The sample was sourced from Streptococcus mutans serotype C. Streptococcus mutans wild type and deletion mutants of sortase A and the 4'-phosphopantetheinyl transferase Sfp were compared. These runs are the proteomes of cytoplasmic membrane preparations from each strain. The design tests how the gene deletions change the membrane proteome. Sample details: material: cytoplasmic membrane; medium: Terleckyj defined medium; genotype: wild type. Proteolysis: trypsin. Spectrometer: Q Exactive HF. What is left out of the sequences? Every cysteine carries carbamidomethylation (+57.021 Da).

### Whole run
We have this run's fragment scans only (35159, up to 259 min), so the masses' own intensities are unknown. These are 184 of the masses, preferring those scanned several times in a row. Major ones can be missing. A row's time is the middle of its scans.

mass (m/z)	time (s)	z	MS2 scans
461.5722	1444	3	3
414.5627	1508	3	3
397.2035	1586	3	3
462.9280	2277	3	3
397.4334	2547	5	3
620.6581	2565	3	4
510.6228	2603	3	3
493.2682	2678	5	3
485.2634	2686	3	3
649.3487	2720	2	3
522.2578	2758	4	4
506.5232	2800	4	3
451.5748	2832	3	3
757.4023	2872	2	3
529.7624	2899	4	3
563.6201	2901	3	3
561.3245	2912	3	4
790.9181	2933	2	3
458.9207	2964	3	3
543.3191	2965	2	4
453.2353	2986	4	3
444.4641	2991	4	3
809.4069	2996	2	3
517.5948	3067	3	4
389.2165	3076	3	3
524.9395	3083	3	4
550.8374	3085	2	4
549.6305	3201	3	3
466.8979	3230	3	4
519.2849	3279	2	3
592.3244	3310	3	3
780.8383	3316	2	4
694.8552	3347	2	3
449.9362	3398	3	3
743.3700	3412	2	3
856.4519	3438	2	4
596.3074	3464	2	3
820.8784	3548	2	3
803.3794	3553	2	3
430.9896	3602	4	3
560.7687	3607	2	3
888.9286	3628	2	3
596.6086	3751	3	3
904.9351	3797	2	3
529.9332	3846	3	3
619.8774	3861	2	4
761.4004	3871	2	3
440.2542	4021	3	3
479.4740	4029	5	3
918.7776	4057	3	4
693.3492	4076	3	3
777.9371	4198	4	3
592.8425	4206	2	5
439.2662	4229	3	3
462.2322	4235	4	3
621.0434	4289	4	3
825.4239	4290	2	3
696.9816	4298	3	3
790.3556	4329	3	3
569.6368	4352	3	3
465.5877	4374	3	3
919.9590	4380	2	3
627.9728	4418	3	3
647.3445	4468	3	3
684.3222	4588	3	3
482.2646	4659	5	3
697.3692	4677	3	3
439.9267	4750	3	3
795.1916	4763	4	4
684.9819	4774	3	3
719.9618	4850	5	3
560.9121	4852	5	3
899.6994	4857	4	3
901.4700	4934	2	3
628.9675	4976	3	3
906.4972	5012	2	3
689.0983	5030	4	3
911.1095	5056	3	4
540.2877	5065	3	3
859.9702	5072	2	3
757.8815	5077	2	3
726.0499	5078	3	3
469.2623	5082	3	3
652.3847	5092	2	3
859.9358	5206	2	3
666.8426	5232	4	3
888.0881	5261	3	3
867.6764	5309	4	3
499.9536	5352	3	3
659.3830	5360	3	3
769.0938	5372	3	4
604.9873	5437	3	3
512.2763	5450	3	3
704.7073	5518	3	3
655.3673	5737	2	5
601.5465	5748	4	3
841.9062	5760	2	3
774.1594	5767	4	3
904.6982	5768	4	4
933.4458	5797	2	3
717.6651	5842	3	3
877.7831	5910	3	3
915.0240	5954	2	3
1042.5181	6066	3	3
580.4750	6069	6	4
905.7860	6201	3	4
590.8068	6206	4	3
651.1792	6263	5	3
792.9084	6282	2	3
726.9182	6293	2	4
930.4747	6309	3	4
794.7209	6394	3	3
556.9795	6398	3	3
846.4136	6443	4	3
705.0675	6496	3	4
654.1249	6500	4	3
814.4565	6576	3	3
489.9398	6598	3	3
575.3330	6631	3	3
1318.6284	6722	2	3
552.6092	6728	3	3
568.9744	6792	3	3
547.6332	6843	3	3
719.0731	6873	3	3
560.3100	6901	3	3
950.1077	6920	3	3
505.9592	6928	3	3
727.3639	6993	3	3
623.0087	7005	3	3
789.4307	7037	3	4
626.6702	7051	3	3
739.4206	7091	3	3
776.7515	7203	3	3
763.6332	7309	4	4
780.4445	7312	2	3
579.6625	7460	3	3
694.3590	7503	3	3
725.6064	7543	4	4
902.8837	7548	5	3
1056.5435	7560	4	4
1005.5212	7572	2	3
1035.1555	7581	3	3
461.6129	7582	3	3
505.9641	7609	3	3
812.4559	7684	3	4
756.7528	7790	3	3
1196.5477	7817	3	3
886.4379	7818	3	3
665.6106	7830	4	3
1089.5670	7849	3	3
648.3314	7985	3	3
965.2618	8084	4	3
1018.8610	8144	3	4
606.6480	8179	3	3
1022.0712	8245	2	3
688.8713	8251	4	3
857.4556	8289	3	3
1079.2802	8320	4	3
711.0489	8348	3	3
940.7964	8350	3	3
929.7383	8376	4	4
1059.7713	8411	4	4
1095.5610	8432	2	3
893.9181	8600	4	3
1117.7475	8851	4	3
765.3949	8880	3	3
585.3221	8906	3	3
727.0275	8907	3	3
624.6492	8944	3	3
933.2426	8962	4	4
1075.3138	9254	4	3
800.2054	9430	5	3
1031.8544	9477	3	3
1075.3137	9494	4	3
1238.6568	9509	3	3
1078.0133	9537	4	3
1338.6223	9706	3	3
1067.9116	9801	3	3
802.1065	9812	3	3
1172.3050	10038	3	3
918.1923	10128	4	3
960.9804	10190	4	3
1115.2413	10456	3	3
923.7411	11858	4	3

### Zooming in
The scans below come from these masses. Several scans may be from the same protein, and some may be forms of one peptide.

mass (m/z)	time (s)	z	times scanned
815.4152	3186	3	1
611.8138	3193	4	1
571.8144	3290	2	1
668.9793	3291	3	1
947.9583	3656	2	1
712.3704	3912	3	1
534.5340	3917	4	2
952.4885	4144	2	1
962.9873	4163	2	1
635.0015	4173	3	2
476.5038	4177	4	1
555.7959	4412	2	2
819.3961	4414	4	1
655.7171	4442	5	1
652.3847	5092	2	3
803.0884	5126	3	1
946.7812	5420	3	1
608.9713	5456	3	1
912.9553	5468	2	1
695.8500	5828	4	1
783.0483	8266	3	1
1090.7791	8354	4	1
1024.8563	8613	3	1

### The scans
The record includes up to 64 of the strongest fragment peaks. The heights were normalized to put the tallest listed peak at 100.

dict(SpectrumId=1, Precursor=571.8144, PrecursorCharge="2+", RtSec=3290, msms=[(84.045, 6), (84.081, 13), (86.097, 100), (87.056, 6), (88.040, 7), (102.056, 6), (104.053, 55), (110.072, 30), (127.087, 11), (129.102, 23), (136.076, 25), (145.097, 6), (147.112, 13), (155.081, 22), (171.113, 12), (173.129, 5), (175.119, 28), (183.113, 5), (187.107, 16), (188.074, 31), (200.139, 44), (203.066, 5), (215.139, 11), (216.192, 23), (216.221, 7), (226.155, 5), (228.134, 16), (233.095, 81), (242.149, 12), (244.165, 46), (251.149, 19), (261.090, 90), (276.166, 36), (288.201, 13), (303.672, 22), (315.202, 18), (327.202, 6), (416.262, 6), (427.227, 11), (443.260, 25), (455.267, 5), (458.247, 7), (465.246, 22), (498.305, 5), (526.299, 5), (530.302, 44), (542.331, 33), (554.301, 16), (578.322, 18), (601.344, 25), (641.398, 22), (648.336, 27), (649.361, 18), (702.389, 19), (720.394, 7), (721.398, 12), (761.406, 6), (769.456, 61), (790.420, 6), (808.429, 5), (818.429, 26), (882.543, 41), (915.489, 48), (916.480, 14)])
Fragment matches: 147.112 y1 +K, 244.165 y2 +P, 315.202 y3 +A, 443.260 y5 +GA, 542.331 y6 +V, 641.398 y7 +V, 769.456 y9 +GA, 882.543 y10 +L, 261.090 b2 +ME, 129.102 y1-H2O, 226.155 y2-H2O, 233.095 a2, 171.113 int. LG, 228.134 int. GAV, 242.149 int. LGA, 327.202 int. GAVV, 84.045 E-H2O immonium, 84.081 K-NH3 immonium, 86.097 L/I immonium, 102.056 E immonium, 104.053 M immonium
Plausible peptides:
* MELGAVVGAAPK - confident
Further peaks fit a co-eluting peptide: DVIHLAASSDTANQLR (3+), giving 175.119 y1, 288.201 y2, 416.262 y3, 465.246 b4, 530.302 y4, 601.344 y5, 702.389 y6

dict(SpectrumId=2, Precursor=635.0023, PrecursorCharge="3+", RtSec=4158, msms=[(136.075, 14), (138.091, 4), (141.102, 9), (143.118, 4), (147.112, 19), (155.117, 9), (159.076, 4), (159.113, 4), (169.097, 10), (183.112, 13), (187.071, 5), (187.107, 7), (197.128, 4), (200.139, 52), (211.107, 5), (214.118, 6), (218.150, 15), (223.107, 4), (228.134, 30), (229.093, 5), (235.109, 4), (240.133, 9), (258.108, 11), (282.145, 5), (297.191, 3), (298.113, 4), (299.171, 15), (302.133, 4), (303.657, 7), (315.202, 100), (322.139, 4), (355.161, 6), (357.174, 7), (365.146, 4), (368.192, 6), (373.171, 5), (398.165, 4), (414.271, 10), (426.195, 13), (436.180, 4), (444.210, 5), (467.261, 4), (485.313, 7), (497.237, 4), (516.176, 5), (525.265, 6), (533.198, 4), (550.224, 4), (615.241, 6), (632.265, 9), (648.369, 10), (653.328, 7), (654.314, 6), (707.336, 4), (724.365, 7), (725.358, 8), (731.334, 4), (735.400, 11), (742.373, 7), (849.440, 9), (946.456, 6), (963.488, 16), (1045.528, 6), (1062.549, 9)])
Fragment matches: 147.112 y1 +K, 218.150 y2 +A, 315.202 y3 +P, 414.271 y4 +V, 485.313 y5 +A, 648.369 y6 +Y, 735.400 y7 +S, 849.440 y8 +N, 963.488 y9 +N, 1062.549 y10 +V, 228.134 b2 +NL, 299.171 b3 +A, 742.373 b8, 297.191 y3-H2O, 946.456 y9-NH3, 1045.528 y10-NH3, 211.107 b2-NH3, 282.145 b3-NH3, 368.192 b4-H2O, 467.261 b5-H2O, 653.328 b7-H2O, 654.314 b7-NH3, 724.365 b8-H2O, 200.139 a2, 141.102 int. PA-CO, 159.076 int. AS, 159.113 int. SV-CO, 169.097 int. PA, 187.071 int. DA, 187.107 int. SV, 197.128 int. VP, 214.118 int. VN, 229.093 int. NN, 235.109 int. YA, 258.108 int. DAA, 302.133 int. SVD, 322.139 int. SYA, 357.174 int. VDAA, 365.146 int. NSY, 373.171 int. ASVD, 436.180 int. NSYA, 136.075 Y immonium
Plausible peptides:
* NLASVDAAVVNNSYAVPAK - confident

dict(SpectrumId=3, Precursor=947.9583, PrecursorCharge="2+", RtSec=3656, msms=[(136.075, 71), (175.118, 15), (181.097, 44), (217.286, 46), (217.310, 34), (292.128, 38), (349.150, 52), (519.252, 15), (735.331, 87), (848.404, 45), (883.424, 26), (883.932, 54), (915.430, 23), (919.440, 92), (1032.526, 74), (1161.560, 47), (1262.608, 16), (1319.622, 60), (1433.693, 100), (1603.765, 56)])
Fragment matches: 175.118 y1 +R, 519.252 y4 +SQE, 735.331 y6 +SE, 848.404 y7 +I, 919.440 y8 +A, 1032.526 y9 +I, 1161.560 y10 +E, 1262.608 y11 +T, 1319.622 y12 +G, 1433.693 y13 +N, 1603.765 y15 +GL, 292.128 b2 +YQ, 349.150 b3 +G, 136.075 Y immonium
Plausible peptides:
* YQGLNGTEIAISESQER - confident

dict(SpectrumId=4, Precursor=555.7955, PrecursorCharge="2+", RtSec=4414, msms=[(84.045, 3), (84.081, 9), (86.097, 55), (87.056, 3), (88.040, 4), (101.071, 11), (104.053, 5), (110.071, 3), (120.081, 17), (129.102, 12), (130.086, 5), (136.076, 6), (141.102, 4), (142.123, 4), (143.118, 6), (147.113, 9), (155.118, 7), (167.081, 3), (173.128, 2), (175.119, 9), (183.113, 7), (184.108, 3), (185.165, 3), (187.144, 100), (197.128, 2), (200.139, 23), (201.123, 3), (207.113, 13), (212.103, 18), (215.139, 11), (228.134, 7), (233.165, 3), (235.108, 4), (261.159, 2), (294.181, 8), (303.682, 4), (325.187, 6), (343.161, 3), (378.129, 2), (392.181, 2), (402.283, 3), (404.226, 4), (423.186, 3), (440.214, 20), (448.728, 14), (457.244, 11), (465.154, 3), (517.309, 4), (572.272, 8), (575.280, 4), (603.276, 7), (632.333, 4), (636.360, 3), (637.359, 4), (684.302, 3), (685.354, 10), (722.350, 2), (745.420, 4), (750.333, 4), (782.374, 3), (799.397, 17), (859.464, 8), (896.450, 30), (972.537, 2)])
Fragment matches: 147.113 y1 +K, 294.181 y2 +F, 457.244 y3 +Y, 572.272 y4 +D, 685.354 y5 +L, 799.397 y6 +N, 896.450 y7 +P, 448.728 y7^2+, 215.139 b2 +TI, 129.102 y1-H2O, 130.086 y1-NH3, 440.214 y3-NH3, 782.374 y6-NH3, 197.128 b2-H2O, 187.144 a2, 184.108 int. PN-CO, 200.139 int. NL-CO, 212.103 int. PN, 228.134 int. NL, 325.187 int. IPN, 343.161 int. NLD, 392.181 int. LDY, 603.276 int. PNLDY, 84.081 K-NH3 immonium, 86.097 L/I immonium, 87.056 N immonium, 88.040 D immonium, 120.081 F immonium, 136.076 Y immonium
Plausible peptides:
* TIPNLDYFK - confident

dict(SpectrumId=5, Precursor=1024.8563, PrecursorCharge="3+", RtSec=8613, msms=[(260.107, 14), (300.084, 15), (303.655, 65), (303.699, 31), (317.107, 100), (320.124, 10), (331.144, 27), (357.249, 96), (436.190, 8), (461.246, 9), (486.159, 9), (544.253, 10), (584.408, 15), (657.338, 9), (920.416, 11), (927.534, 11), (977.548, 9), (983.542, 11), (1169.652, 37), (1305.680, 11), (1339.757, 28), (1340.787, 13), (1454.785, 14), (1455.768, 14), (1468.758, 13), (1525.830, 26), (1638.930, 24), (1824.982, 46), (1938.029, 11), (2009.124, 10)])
Fragment matches: 357.249 y3 +PLK, 584.408 y5 +KV, 927.534 y8 +DLD, 1169.652 y10 +EI, 1339.757 y12 +GL, 1454.785 y13 +D, 1525.830 y14 +A, 1638.930 y15 +L, 1824.982 y17 +GE, 1938.029 y18 +I, 2009.124 y19 +A, 317.107 b3 +SND, 300.084 b3-NH3, 260.107 int. VC, 320.124 int. DFG, 331.144 int. CVA
Plausible peptides:
* SNDFGAGGVCVAIGELADGLEIDLDKVPLK - fairly confident

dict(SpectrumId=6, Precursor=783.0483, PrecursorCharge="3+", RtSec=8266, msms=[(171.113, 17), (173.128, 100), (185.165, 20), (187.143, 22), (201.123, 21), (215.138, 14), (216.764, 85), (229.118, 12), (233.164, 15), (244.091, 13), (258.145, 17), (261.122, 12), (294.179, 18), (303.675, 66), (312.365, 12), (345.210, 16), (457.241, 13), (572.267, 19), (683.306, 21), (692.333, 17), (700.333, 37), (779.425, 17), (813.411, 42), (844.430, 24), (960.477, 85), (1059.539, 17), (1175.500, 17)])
Fragment matches: 294.179 y2 +FK, 457.241 y3 +Y, 572.267 y4 +D, 700.333 y5 +Q, 813.411 y6 +I, 960.477 y7 +F, 1059.539 y8 +V, 683.306 y5-NH3
Plausible peptides:
* AEQGLAM(+15.99)EVDDLVFIQDYFK - fairly confident

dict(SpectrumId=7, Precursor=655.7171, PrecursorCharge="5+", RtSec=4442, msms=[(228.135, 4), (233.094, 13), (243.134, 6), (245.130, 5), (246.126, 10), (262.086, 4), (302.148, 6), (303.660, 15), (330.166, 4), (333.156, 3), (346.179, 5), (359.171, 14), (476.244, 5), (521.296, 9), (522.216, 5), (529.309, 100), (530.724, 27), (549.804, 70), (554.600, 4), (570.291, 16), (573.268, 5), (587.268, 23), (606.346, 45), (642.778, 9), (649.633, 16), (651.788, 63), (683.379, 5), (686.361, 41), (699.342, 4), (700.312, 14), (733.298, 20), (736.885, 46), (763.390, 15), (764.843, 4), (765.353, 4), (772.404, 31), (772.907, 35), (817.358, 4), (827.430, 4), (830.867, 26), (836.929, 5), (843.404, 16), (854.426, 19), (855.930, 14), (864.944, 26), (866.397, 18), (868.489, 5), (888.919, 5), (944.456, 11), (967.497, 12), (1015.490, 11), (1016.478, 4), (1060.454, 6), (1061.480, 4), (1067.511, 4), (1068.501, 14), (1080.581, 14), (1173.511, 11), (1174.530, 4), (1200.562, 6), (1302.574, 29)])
Fragment matches: 529.309 y5, 521.296 y10^2+, 549.804 y11^2+ +G, 606.346 y12^2+ +I, 686.361 y13^2+ +C, 736.885 y14^2+ +T, 772.404 y15^2+ +A, 864.944 y18^2+ +GGA, 733.298 b6, 1060.454 b9 +PTE, 530.724 b9^2+, 1173.511 b10 +I, 587.268 b10^2+, 1302.574 b11 +E, 651.788 b11^2+, 700.312 b12^2+ +P, 830.867 b15^2+ +FGG, 866.397 b16^2+ +A, 302.148 y3-NH3, 1080.581 y11-H2O, 763.390 y15-H2O^2+, 827.430 y17-H2O^2+, 855.930 y18-H2O^2+, 233.094 b4-NH3^2+, 522.216 b9-NH3^2+, 642.778 b11-H2O^2+, 764.843 b13-H2O^2+, 228.135 int. IGG, 243.134 int. EI, 245.130 int. PF, 262.086 int. TC, 333.156 int. FGGA, 359.171 int. PFGG, 772.907 y15^2+ isotope
Plausible peptides:
* NETHNHPTEIEPFGGAATCIGGAIRDPLSGR - fairly confident

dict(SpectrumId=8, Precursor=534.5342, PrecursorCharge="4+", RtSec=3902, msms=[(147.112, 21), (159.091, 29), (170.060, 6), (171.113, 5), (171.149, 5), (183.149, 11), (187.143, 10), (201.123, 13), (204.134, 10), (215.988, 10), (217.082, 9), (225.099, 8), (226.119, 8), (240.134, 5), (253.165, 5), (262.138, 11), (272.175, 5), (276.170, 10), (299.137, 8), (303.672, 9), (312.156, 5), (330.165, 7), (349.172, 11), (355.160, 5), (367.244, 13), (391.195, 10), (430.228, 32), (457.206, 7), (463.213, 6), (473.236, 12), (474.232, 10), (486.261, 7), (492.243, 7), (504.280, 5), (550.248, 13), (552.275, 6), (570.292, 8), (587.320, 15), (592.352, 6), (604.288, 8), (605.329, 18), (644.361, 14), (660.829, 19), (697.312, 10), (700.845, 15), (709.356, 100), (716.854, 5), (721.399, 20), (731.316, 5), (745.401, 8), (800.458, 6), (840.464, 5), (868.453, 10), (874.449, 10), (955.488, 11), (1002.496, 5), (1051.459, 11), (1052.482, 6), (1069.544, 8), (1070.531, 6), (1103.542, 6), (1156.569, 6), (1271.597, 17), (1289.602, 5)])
Fragment matches: 147.112 y1 +K, 262.138 y2 +D, 349.172 y3 +S, 463.213 y4 +N, 550.248 y5 +S, 697.312 y6 +F, 1051.459 y9 +PQE, 604.288 y10^2+ +R, 660.829 y11^2+ +I, 709.356 y12^2+ +P, 473.236 y12^3+, 276.170 b2 +FK, 391.195 b3 +D, 504.280 b4 +I, 605.329 b5 +T, 700.845 y12-NH3^2+, 587.320 b5-H2O, 226.119 int. PQ, 312.156 int. DIT-H2O, 330.165 int. DIT, 355.160 int. PQE, 367.244 int. PIR, 592.352 int. PIRPQ, 721.399 int. PIRPQE
Plausible peptides:
* FKDITLPIRPQEFSNSDK - confident

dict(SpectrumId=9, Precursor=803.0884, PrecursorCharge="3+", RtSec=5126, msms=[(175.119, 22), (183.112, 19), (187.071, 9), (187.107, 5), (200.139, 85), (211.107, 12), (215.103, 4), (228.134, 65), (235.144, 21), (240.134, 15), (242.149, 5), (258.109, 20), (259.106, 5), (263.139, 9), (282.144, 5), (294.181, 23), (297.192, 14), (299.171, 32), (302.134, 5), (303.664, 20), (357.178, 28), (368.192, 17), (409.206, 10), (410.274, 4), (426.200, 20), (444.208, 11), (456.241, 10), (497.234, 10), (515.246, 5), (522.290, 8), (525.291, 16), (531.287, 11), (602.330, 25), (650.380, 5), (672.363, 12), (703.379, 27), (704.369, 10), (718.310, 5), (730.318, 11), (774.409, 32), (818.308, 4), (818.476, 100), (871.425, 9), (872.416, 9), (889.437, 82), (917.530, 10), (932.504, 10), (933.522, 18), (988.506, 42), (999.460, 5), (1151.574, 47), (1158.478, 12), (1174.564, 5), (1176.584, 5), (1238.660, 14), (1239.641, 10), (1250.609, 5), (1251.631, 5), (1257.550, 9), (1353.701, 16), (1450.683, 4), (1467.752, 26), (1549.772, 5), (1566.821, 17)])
Compared with scan 2, the neutral mass is about 504.26 Da heavier. The peaks in common include scan 2's b2 and b3. Moved by the same mass: that scan's y8 to 1353.701 (y12 here), y9 to 1467.752 (y13 here), y10 to 1566.821 (y14 here).
Fragment matches: 294.181 y2 +FK, 409.206 y3 +D, 522.290 y4 +I, 650.380 y5 +K, 818.476 y7 +PA, 917.530 y8 +V, 1238.660 y11 +SYA, 1353.701 y12 +N(+0.98), 1467.752 y13 +N, 1566.821 y14 +V, 228.134 b2 +NL, 299.171 b3 +A, 1549.772 y14-NH3, 211.107 b2-NH3, 282.144 b3-NH3, 368.192 b4-H2O, 1151.574 b12-H2O, 200.139 a2, 187.071 int. DA, 187.107 int. SV, 215.103 int. VD, 242.149 int. AAV, 258.109 int. DAA, 297.192 int. PAK, 302.134 int. SVD, 357.178 int. VDAA, 410.274 int. PAKI
Plausible peptides:
* NLASVDAAVVNN(+0.98)SYAVPAKIDFK - fairly confident

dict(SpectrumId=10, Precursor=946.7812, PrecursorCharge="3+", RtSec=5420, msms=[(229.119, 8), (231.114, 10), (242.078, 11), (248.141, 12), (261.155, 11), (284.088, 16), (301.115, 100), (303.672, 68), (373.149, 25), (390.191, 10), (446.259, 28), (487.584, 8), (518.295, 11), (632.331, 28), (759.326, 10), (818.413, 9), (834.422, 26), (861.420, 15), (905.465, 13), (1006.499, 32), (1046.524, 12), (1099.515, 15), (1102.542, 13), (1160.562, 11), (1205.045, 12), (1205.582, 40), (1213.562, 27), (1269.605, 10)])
Fragment matches: 261.155 y2 +NK, 390.191 y3 +E, 518.295 y4 +K, 632.331 y5 +N, 818.413 y6 +W, 1269.605 y20^2+, 301.115 b3 +NGE, 284.088 b3-NH3
Plausible peptides:
* NGEIDINSFQHYNFLNNWNKENK - fairly confident

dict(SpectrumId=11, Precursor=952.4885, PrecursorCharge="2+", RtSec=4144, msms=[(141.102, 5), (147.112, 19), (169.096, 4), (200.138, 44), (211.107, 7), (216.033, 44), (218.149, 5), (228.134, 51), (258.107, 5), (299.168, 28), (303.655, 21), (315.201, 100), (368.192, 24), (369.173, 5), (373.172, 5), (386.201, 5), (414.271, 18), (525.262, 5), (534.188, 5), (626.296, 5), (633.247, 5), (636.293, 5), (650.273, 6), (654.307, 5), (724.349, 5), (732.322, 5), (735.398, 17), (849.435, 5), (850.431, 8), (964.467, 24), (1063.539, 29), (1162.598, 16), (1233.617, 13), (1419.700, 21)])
Relative to scan 2, this peptide measures about 0.98 Da heavier. Shared peaks include scan 2's b2, b3, y1, y2, y3, y4 and y7. Moved by the same mass: that scan's y8 to 850.431, y9 to 964.467, y10 to 1063.539.
Fragment matches: 147.112 y1 +K, 218.149 y2 +A, 315.201 y3 +P, 414.271 y4 +V, 735.398 y7 +SYA, 850.431 y8 +N(+0.98), 964.467 y9 +N, 1063.539 y10 +V, 1162.598 y11 +V, 1233.617 y12 +A, 1419.700 y14 +DA, 228.134 b2 +NL, 299.168 b3 +A, 386.201 b4 +S, 211.107 b2-NH3, 368.192 b4-H2O, 369.173 b4-NH3, 654.307 b7-NH3, 724.349 b8-H2O, 200.138 a2, 141.102 int. PA-CO, 169.096 int. PA, 258.107 int. DAA, 373.172 int. ASVD
Plausible peptides:
* NLASVDAAVVNN(+0.98)SYAVPAK - leaning
* NLASVDAAVVN(+0.98)NSYAVPAK - doubtful
The fragments leave the site open.

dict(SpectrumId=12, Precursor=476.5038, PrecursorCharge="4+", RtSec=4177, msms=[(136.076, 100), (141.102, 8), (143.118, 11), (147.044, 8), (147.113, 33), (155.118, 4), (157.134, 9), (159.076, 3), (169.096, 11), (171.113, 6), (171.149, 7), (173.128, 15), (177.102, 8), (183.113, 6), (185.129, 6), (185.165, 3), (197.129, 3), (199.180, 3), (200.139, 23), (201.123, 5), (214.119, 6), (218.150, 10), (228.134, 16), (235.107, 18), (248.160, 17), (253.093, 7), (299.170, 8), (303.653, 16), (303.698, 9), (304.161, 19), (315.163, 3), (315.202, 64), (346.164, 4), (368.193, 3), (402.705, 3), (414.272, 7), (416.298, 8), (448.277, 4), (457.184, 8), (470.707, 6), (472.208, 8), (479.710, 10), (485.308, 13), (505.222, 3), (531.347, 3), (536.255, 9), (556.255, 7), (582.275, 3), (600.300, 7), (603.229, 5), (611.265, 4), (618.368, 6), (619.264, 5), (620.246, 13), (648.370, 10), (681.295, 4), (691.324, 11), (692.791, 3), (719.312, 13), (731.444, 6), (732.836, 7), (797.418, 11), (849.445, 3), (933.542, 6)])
The same neutral mass as scan 2, in a different charge state and at about the same time. Recurring here: scan 2's b3, y1, y2, y3, y4, y5, y6 and y8.
Fragment matches: 147.113 y1 +K, 218.150 y2 +A, 315.202 y3 +P, 414.272 y4 +V, 485.308 y5 +A, 648.370 y6 +Y, 849.445 y8 +NS, 228.134 b2 +NL, 299.170 b3 +A, 600.300 b6 +SVD, 201.123 y2-NH3, 368.193 b4-H2O, 200.139 a2, 141.102 int. PA-CO, 143.118 int. AV-CO, 157.134 int. LA-CO, 159.076 int. AS, 169.096 int. PA, 171.113 int. AV, 185.129 int. LA, 197.129 int. VP, 214.119 int. VN, 235.107 int. YA, 136.076 Y immonium
Plausible peptides:
* NLASVDAAVVNNSYAVPAK - confident

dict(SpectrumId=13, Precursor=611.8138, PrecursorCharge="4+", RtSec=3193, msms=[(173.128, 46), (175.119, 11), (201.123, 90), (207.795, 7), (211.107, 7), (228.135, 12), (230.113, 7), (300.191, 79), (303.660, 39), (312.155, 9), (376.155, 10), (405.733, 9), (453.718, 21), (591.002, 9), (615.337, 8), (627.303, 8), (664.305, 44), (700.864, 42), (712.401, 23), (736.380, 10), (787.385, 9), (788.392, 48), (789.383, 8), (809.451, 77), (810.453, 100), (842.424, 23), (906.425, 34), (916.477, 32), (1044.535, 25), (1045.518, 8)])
Fragment matches: 175.119 y1 +R, 788.392 y7, 916.477 y8 +K, 700.864 y13^2+, 736.380 y14^2+ +A, 228.135 b2 +VQ, 1044.535 b10, 842.424 y16-H2O^2+, 211.107 b2-NH3, 312.155 b3-NH3, 627.303 b6-NH3, 230.113 int. TAG
Plausible peptides:
* VQTVESVETAGAEVQKGNAIEER - fairly confident

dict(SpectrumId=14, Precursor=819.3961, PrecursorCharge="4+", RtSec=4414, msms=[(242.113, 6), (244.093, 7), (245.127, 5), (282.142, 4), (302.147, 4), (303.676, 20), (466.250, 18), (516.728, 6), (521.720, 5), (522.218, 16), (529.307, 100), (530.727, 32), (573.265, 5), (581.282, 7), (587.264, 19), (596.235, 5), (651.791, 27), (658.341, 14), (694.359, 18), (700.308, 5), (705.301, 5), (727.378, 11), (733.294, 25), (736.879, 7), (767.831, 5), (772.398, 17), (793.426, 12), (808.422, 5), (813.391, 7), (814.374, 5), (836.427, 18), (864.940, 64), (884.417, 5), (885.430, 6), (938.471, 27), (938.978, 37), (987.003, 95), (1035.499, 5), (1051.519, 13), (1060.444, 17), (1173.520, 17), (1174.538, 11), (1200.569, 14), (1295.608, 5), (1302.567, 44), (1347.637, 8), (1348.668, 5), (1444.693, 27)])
The same neutral mass as scan 7, in a different charge state and at about the same time. Shared peaks include scan 7's b10^2+, b11, b11^2+, b12^2+, y5, y14^2+, y15^2+ and y18^2+.
Fragment matches: 529.307 y5, 736.879 y14^2+, 772.398 y15^2+ +A, 836.427 y17^2+ +GA, 864.940 y18^2+ +G, 938.471 y19^2+ +F, 987.003 y20^2+ +P, 658.341 y20^3+, 1051.519 y21^2+ +E, 244.093 b2 +NE, 596.235 b5 +THN, 733.294 b6 +H, 1060.444 b9 +PTE, 530.727 b9^2+, 1173.520 b10 +I, 587.264 b10^2+, 1302.567 b11 +E, 651.791 b11^2+, 700.308 b12^2+ +P, 302.147 y3-NH3, 521.720 b9-H2O^2+, 522.218 b9-NH3^2+, 705.301 a6, 245.127 int. PF, 938.978 y19^2+ isotope
Plausible peptides:
* NETHNHPTEIEPFGGAATCIGGAIRDPLSGR - fairly confident

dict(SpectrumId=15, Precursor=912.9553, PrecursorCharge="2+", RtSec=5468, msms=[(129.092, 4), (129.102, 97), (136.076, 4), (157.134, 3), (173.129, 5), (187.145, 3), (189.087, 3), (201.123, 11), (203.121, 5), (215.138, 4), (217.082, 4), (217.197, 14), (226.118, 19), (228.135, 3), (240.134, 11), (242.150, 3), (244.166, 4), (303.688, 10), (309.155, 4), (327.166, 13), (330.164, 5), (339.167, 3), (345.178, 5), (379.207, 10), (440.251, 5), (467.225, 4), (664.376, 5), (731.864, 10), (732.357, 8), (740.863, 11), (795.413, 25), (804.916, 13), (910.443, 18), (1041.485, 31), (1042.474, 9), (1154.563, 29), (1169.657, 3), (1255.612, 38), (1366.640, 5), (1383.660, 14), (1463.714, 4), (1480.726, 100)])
Fragment matches: 379.207 y3 +FGR, 664.376 y6 +ATI, 795.413 y7 +M, 910.443 y8 +D, 1041.485 y9 +M, 1154.563 y10 +L, 1255.612 y11 +T, 1383.660 y12 +Q, 1480.726 y13 +P, 740.863 y13^2+, 804.916 y14^2+ +K, 217.082 b2 +SE, 345.178 b3 +K, 1366.640 y12-NH3, 1463.714 y13-NH3, 731.864 y13-H2O^2+, 732.357 y13-NH3^2+, 327.166 b3-H2O, 189.087 a2, 187.145 int. TL-CO, 215.138 int. TL, 226.118 int. PQ, 440.251 int. PQTL
Plausible peptides:
* SEKPQTLMDMATIFGR - confident

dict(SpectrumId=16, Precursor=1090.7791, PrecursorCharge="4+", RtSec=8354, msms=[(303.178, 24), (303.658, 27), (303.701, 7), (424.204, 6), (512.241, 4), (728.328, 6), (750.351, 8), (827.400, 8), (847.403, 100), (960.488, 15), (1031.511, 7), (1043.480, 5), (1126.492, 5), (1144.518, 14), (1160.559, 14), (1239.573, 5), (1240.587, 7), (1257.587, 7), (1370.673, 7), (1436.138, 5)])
Fragment matches: 303.178 y2 +QR, 750.351 y6, 847.403 y7 +P, 424.204 y7^2+, 960.488 y8 +L, 1031.511 y9 +A, 1160.559 y10 +E, 728.328 b6, 827.400 b7 +V, 1043.480 b9 +TD, 1144.518 b10 +T, 1257.587 b11 +I, 1370.673 b12 +L, 1126.492 b10-H2O, 1239.573 b11-H2O, 1240.587 b11-NH3
Plausible peptides:
* HVFSEQVTDTILDEATVQADLNSHAFFAIEALPGQFDQR - fairly confident

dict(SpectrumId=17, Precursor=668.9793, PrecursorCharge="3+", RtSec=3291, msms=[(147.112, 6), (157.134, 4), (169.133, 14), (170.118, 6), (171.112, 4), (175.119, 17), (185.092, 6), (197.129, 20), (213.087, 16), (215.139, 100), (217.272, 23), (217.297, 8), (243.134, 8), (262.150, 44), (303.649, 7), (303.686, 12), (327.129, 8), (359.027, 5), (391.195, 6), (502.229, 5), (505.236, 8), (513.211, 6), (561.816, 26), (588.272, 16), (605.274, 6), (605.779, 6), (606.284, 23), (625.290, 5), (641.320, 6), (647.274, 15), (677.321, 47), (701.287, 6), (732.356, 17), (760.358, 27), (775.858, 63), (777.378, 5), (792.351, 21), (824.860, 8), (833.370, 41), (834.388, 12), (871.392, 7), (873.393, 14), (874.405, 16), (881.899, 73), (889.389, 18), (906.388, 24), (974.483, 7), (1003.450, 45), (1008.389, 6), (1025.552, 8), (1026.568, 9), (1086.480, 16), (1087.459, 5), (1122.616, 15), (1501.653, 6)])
Fragment matches: none made
Plausible peptides: no confident match

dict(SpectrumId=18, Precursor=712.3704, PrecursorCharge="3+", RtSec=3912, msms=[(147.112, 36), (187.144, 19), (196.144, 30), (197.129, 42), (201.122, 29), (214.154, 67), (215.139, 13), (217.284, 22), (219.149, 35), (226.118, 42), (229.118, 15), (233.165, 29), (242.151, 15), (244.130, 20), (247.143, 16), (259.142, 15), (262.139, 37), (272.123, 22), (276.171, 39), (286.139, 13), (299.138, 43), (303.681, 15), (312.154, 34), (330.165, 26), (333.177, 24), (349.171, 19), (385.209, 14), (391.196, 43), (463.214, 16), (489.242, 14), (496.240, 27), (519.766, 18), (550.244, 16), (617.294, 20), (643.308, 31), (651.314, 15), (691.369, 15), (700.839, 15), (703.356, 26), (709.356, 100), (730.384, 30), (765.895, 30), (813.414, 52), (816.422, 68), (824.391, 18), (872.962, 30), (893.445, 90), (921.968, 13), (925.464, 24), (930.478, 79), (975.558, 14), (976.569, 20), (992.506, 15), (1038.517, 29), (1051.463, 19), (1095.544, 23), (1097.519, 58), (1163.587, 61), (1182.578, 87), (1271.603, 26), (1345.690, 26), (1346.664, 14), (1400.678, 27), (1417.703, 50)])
The same neutral mass as scan 8, at another charge and at about the same time. The peaks in common include scan 8's b3, y1, y2, y3, y4, y5, y9 and y12^2+.
Fragment matches: 147.112 y1 +K, 262.139 y2 +D, 349.171 y3 +S, 463.214 y4 +N, 550.244 y5 +S, 1051.463 y9, 1417.703 y12 +PIR, 709.356 y12^2+, 765.895 y13^2+ +L, 816.422 y14^2+ +T, 872.962 y15^2+ +I, 930.478 y16^2+ +D, 276.171 b2 +FK, 391.196 b3 +D, 244.130 y2-H2O, 1400.678 y12-NH3, 700.839 y12-NH3^2+, 921.968 y16-NH3^2+, 259.142 b2-NH3, 312.154 int. DIT-H2O, 330.165 int. DIT
Plausible peptides:
* FKDITLPIRPQEFSNSDK - fairly confident
Further peaks fit a co-eluting peptide: LFGNVYLQANER (2+), giving 489.242 y4, 617.294 y5, 730.384 y6, 893.445 y7

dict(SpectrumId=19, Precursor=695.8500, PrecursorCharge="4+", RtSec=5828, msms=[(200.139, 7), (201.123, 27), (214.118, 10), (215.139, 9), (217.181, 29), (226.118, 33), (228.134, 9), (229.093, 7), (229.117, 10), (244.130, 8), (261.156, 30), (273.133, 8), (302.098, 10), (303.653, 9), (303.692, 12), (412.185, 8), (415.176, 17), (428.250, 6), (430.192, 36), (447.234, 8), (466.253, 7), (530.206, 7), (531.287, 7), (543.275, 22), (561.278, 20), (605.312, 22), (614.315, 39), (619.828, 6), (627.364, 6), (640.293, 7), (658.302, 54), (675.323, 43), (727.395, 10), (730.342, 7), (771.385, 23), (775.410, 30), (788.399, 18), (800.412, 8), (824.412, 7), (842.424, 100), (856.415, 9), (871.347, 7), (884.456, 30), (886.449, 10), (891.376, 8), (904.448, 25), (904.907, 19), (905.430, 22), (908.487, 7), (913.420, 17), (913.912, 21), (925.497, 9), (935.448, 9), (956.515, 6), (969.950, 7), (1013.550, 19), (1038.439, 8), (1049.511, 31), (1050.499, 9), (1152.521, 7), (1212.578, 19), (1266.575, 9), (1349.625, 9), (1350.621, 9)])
Fragment matches: 261.156 y2 +NK, 447.234 y3 +W, 561.278 y4 +N, 675.323 y5 +N, 788.399 y6 +L, 1049.511 y8 +NF, 1212.578 y9 +Y, 1349.625 y10 +H, 856.415 y13^2+ +SFQ, 913.420 y14^2+ +N, 969.950 y15^2+ +I, 428.250 b4, 614.315 b6 +GE, 727.395 b7 +I, 842.424 b8 +D, 244.130 y2-NH3, 658.302 y5-NH3, 771.385 y6-NH3, 904.907 y14-NH3^2+, 824.412 b8-H2O, 200.139 int. IN-CO, 201.123 int. ID-CO, 228.134 int. IN, 229.093 int. NN, 229.117 int. ID, 302.098 int. N(+0.98)GE, 430.192 int. KN(+0.98)GE, 1350.621 y10 isotope
Plausible peptides:
* ALKN(+0.98)GEIDINSFQHYNFLNNWNK - fairly confident

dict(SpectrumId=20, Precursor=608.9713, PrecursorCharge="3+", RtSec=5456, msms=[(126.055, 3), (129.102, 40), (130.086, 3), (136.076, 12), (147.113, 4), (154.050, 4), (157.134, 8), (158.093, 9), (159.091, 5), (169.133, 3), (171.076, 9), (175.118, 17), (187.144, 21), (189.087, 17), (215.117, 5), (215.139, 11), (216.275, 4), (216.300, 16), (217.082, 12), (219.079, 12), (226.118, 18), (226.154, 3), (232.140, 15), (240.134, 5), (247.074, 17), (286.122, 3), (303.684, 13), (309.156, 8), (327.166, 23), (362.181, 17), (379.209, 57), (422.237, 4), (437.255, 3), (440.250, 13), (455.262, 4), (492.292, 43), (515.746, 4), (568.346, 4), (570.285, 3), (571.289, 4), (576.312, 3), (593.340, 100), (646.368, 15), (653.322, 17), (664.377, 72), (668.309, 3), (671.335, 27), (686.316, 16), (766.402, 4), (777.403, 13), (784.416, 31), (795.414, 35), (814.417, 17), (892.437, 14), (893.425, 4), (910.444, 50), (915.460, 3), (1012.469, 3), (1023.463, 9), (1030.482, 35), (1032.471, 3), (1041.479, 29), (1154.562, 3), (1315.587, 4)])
Same neutral mass as scan 15, at another charge and at about the same time. Recurring here: that scan's b2, y3, y6, y7, y8, y9 and y10.
Fragment matches: 175.118 y1 +R, 232.140 y2 +G, 379.209 y3 +F, 492.292 y4 +I, 593.340 y5 +T, 664.377 y6 +A, 795.414 y7 +M, 910.444 y8 +D, 1041.479 y9 +M, 1154.562 y10 +L, 217.082 b2 +SE, 570.285 b5 +KPQ, 671.335 b6 +T, 784.416 b7 +L, 915.460 b8 +M, 1030.482 b9 +D, 515.746 b9^2+, 158.093 y1-NH3, 215.117 y2-NH3, 362.181 y3-NH3, 576.312 y5-NH3, 646.368 y6-H2O, 777.403 y7-H2O, 892.437 y8-H2O, 893.425 y8-NH3, 1023.463 y9-H2O, 327.166 b3-H2O, 653.322 b6-H2O, 766.402 b7-H2O, 1012.469 b9-H2O, 1315.587 b12-H2O, 189.087 a2, 187.144 int. TL-CO, 215.139 int. TL, 219.079 int. MD-CO, 226.118 int. PQ, 226.154 int. KP, 247.074 int. MD, 440.250 int. PQTL, 455.262 int. KPQT, 571.289 int. PQTLM, 686.316 int. PQTLMD
Plausible peptides:
* SEKPQTLMDMATIFGR - confident

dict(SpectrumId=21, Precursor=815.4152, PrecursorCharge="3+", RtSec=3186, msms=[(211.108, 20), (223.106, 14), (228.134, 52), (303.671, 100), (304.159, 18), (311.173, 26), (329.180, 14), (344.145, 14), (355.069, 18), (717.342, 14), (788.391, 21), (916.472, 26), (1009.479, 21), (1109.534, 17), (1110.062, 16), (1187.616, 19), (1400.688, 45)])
Same neutral mass as scan 13, in a different charge state and at about the same time. The peaks in common include scan 13's b2, y7 and y8.
Fragment matches: 304.159 y2 +ER, 788.391 y7, 916.472 y8 +K, 228.134 b2 +VQ, 329.180 b3 +T, 1400.688 b14, 211.108 b2-NH3, 311.173 b3-H2O
Plausible peptides:
* VQTVESVETAGAEVQKGNAIEER - fairly confident

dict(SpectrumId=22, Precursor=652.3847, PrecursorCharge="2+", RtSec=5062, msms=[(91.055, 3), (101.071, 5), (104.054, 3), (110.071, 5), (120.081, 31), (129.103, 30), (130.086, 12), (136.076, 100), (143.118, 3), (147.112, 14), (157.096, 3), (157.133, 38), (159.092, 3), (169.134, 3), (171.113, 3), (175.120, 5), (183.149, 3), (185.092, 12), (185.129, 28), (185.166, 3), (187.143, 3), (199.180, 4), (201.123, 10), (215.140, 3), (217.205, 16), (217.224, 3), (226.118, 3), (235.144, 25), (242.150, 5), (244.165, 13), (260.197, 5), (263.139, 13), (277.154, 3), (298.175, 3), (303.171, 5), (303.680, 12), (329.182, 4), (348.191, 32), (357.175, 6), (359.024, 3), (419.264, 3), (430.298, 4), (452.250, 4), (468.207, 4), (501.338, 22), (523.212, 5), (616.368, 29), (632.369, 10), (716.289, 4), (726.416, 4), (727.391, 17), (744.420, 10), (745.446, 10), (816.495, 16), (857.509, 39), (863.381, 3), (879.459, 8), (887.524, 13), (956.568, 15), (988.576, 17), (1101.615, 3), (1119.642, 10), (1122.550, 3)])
Fragment matches: 147.112 y1 +K, 260.197 y2 +I, 430.298 y4 +GL, 501.338 y5 +A, 616.368 y6 +D, 744.420 y7 +Q, 857.509 y8 +L, 956.568 y9 +V, 1119.642 y10 +Y, 185.129 b2 +AL, 348.191 b3 +Y, 129.103 y1-H2O, 130.086 y1-NH3, 726.416 y7-H2O, 727.391 y7-NH3, 1101.615 y10-H2O, 157.133 a2, 143.118 int. GL-CO, 171.113 int. GL, 235.144 int. YV-CO, 242.150 int. LQ, 263.139 int. YV, 277.154 int. LY, 357.175 int. LQD, 101.071 Q immonium, 136.076 Y immonium
Plausible peptides:
* ALYVLQDAGLIK - confident

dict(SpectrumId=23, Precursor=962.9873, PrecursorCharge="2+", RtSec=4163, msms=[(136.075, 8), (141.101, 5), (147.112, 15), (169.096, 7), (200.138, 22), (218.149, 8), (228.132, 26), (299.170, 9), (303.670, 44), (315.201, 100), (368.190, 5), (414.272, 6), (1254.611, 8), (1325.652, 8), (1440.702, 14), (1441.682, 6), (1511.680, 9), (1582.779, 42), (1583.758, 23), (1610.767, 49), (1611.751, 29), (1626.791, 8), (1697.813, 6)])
Fragment matches: 147.112 y1 +K, 218.149 y2 +A, 315.201 y3 +P, 414.272 y4 +V, 1440.702 y14, 1626.791 y16 +SV, 228.132 b2 +NL, 299.170 b3 +A, 1610.767 b16, 368.190 b4-H2O, 200.138 a2, 1582.779 a16, 141.101 int. PA-CO, 169.096 int. PA, 136.075 Y immonium
Plausible peptides:
* NLASVDAAVVNNSYAVPAK with a sodium ion in place of a proton (+21.982 Da); the site is not settled - tentative

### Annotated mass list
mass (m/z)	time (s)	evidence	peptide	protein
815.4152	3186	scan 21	VQTVESVETAGAEVQKGNAIEER	purL
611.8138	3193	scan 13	VQTVESVETAGAEVQKGNAIEER	purL
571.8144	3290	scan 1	MELGAVVGAAPK	purL
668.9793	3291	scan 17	unknown	-
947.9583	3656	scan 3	YQGLNGTEIAISESQER	purL
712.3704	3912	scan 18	FKDITLPIRPQEFSNSDK	purL
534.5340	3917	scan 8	FKDITLPIRPQEFSNSDK	purL
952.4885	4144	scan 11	NLASVDAAVVNN(+0.98)SYAVPAK (site uncertain)	Lipoprotein (A0AAX1K2N1)
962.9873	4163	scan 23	NLASVDAAVVNNSYAVPAK with a sodium ion in place of a proton (+21.982 Da) (unlocalised) (only a guess)	Lipoprotein (A0AAX1K2N1), if the peptide is right
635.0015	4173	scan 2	NLASVDAAVVNNSYAVPAK	Lipoprotein (A0AAX1K2N1)
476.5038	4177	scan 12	NLASVDAAVVNNSYAVPAK	Lipoprotein (A0AAX1K2N1)
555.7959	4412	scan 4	TIPNLDYFK	a variant or close relative of purL
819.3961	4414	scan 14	NETHNHPTEIEPFGGAATCIGGAIRDPLSGR	purL
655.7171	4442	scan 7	NETHNHPTEIEPFGGAATCIGGAIRDPLSGR	purL
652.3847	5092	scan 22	ALYVLQDAGLIK	Lipoprotein (A0AAX1K2N1)
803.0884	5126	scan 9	NLASVDAAVVNN(+0.98)SYAVPAKIDFK	Lipoprotein (A0AAX1K2N1)
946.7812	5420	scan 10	NGEIDINSFQHYNFLNNWNKENK	Lipoprotein (A0AAX1K2N1)
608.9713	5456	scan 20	SEKPQTLMDMATIFGR	purL
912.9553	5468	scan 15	SEKPQTLMDMATIFGR	purL
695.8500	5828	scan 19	ALKN(+0.98)GEIDINSFQHYNFLNNWNK	Lipoprotein (A0AAX1K2N1)
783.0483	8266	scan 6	AEQGLAM(+15.99)EVDDLVFIQDYFK	purL
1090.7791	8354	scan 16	HVFSEQVTDTILDEATVQADLNSHAFFAIEALPGQFDQR	purL
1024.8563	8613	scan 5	SNDFGAGGVCVAIGELADGLEIDLDKVPLK	purL

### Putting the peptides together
- Scans 1, 3, 4, 5, 6, 7, 8, 13, 14, 15, 16, 18, 20 and 21: 10 peptides of Phosphoribosylformylglycinamidine synthase, (FGAM synthase) (purL, Q8DWL5) or of its close relatives.
- Scans 2, 9, 10, 11, 12, 19 and 22: 5 peptides of Lipoprotein (IGS65_008920, A0AAX1K2N1). These scans cover residues 75-100, 151-162 and 196-218 of its 280 residues. Scan 23 may belong here too.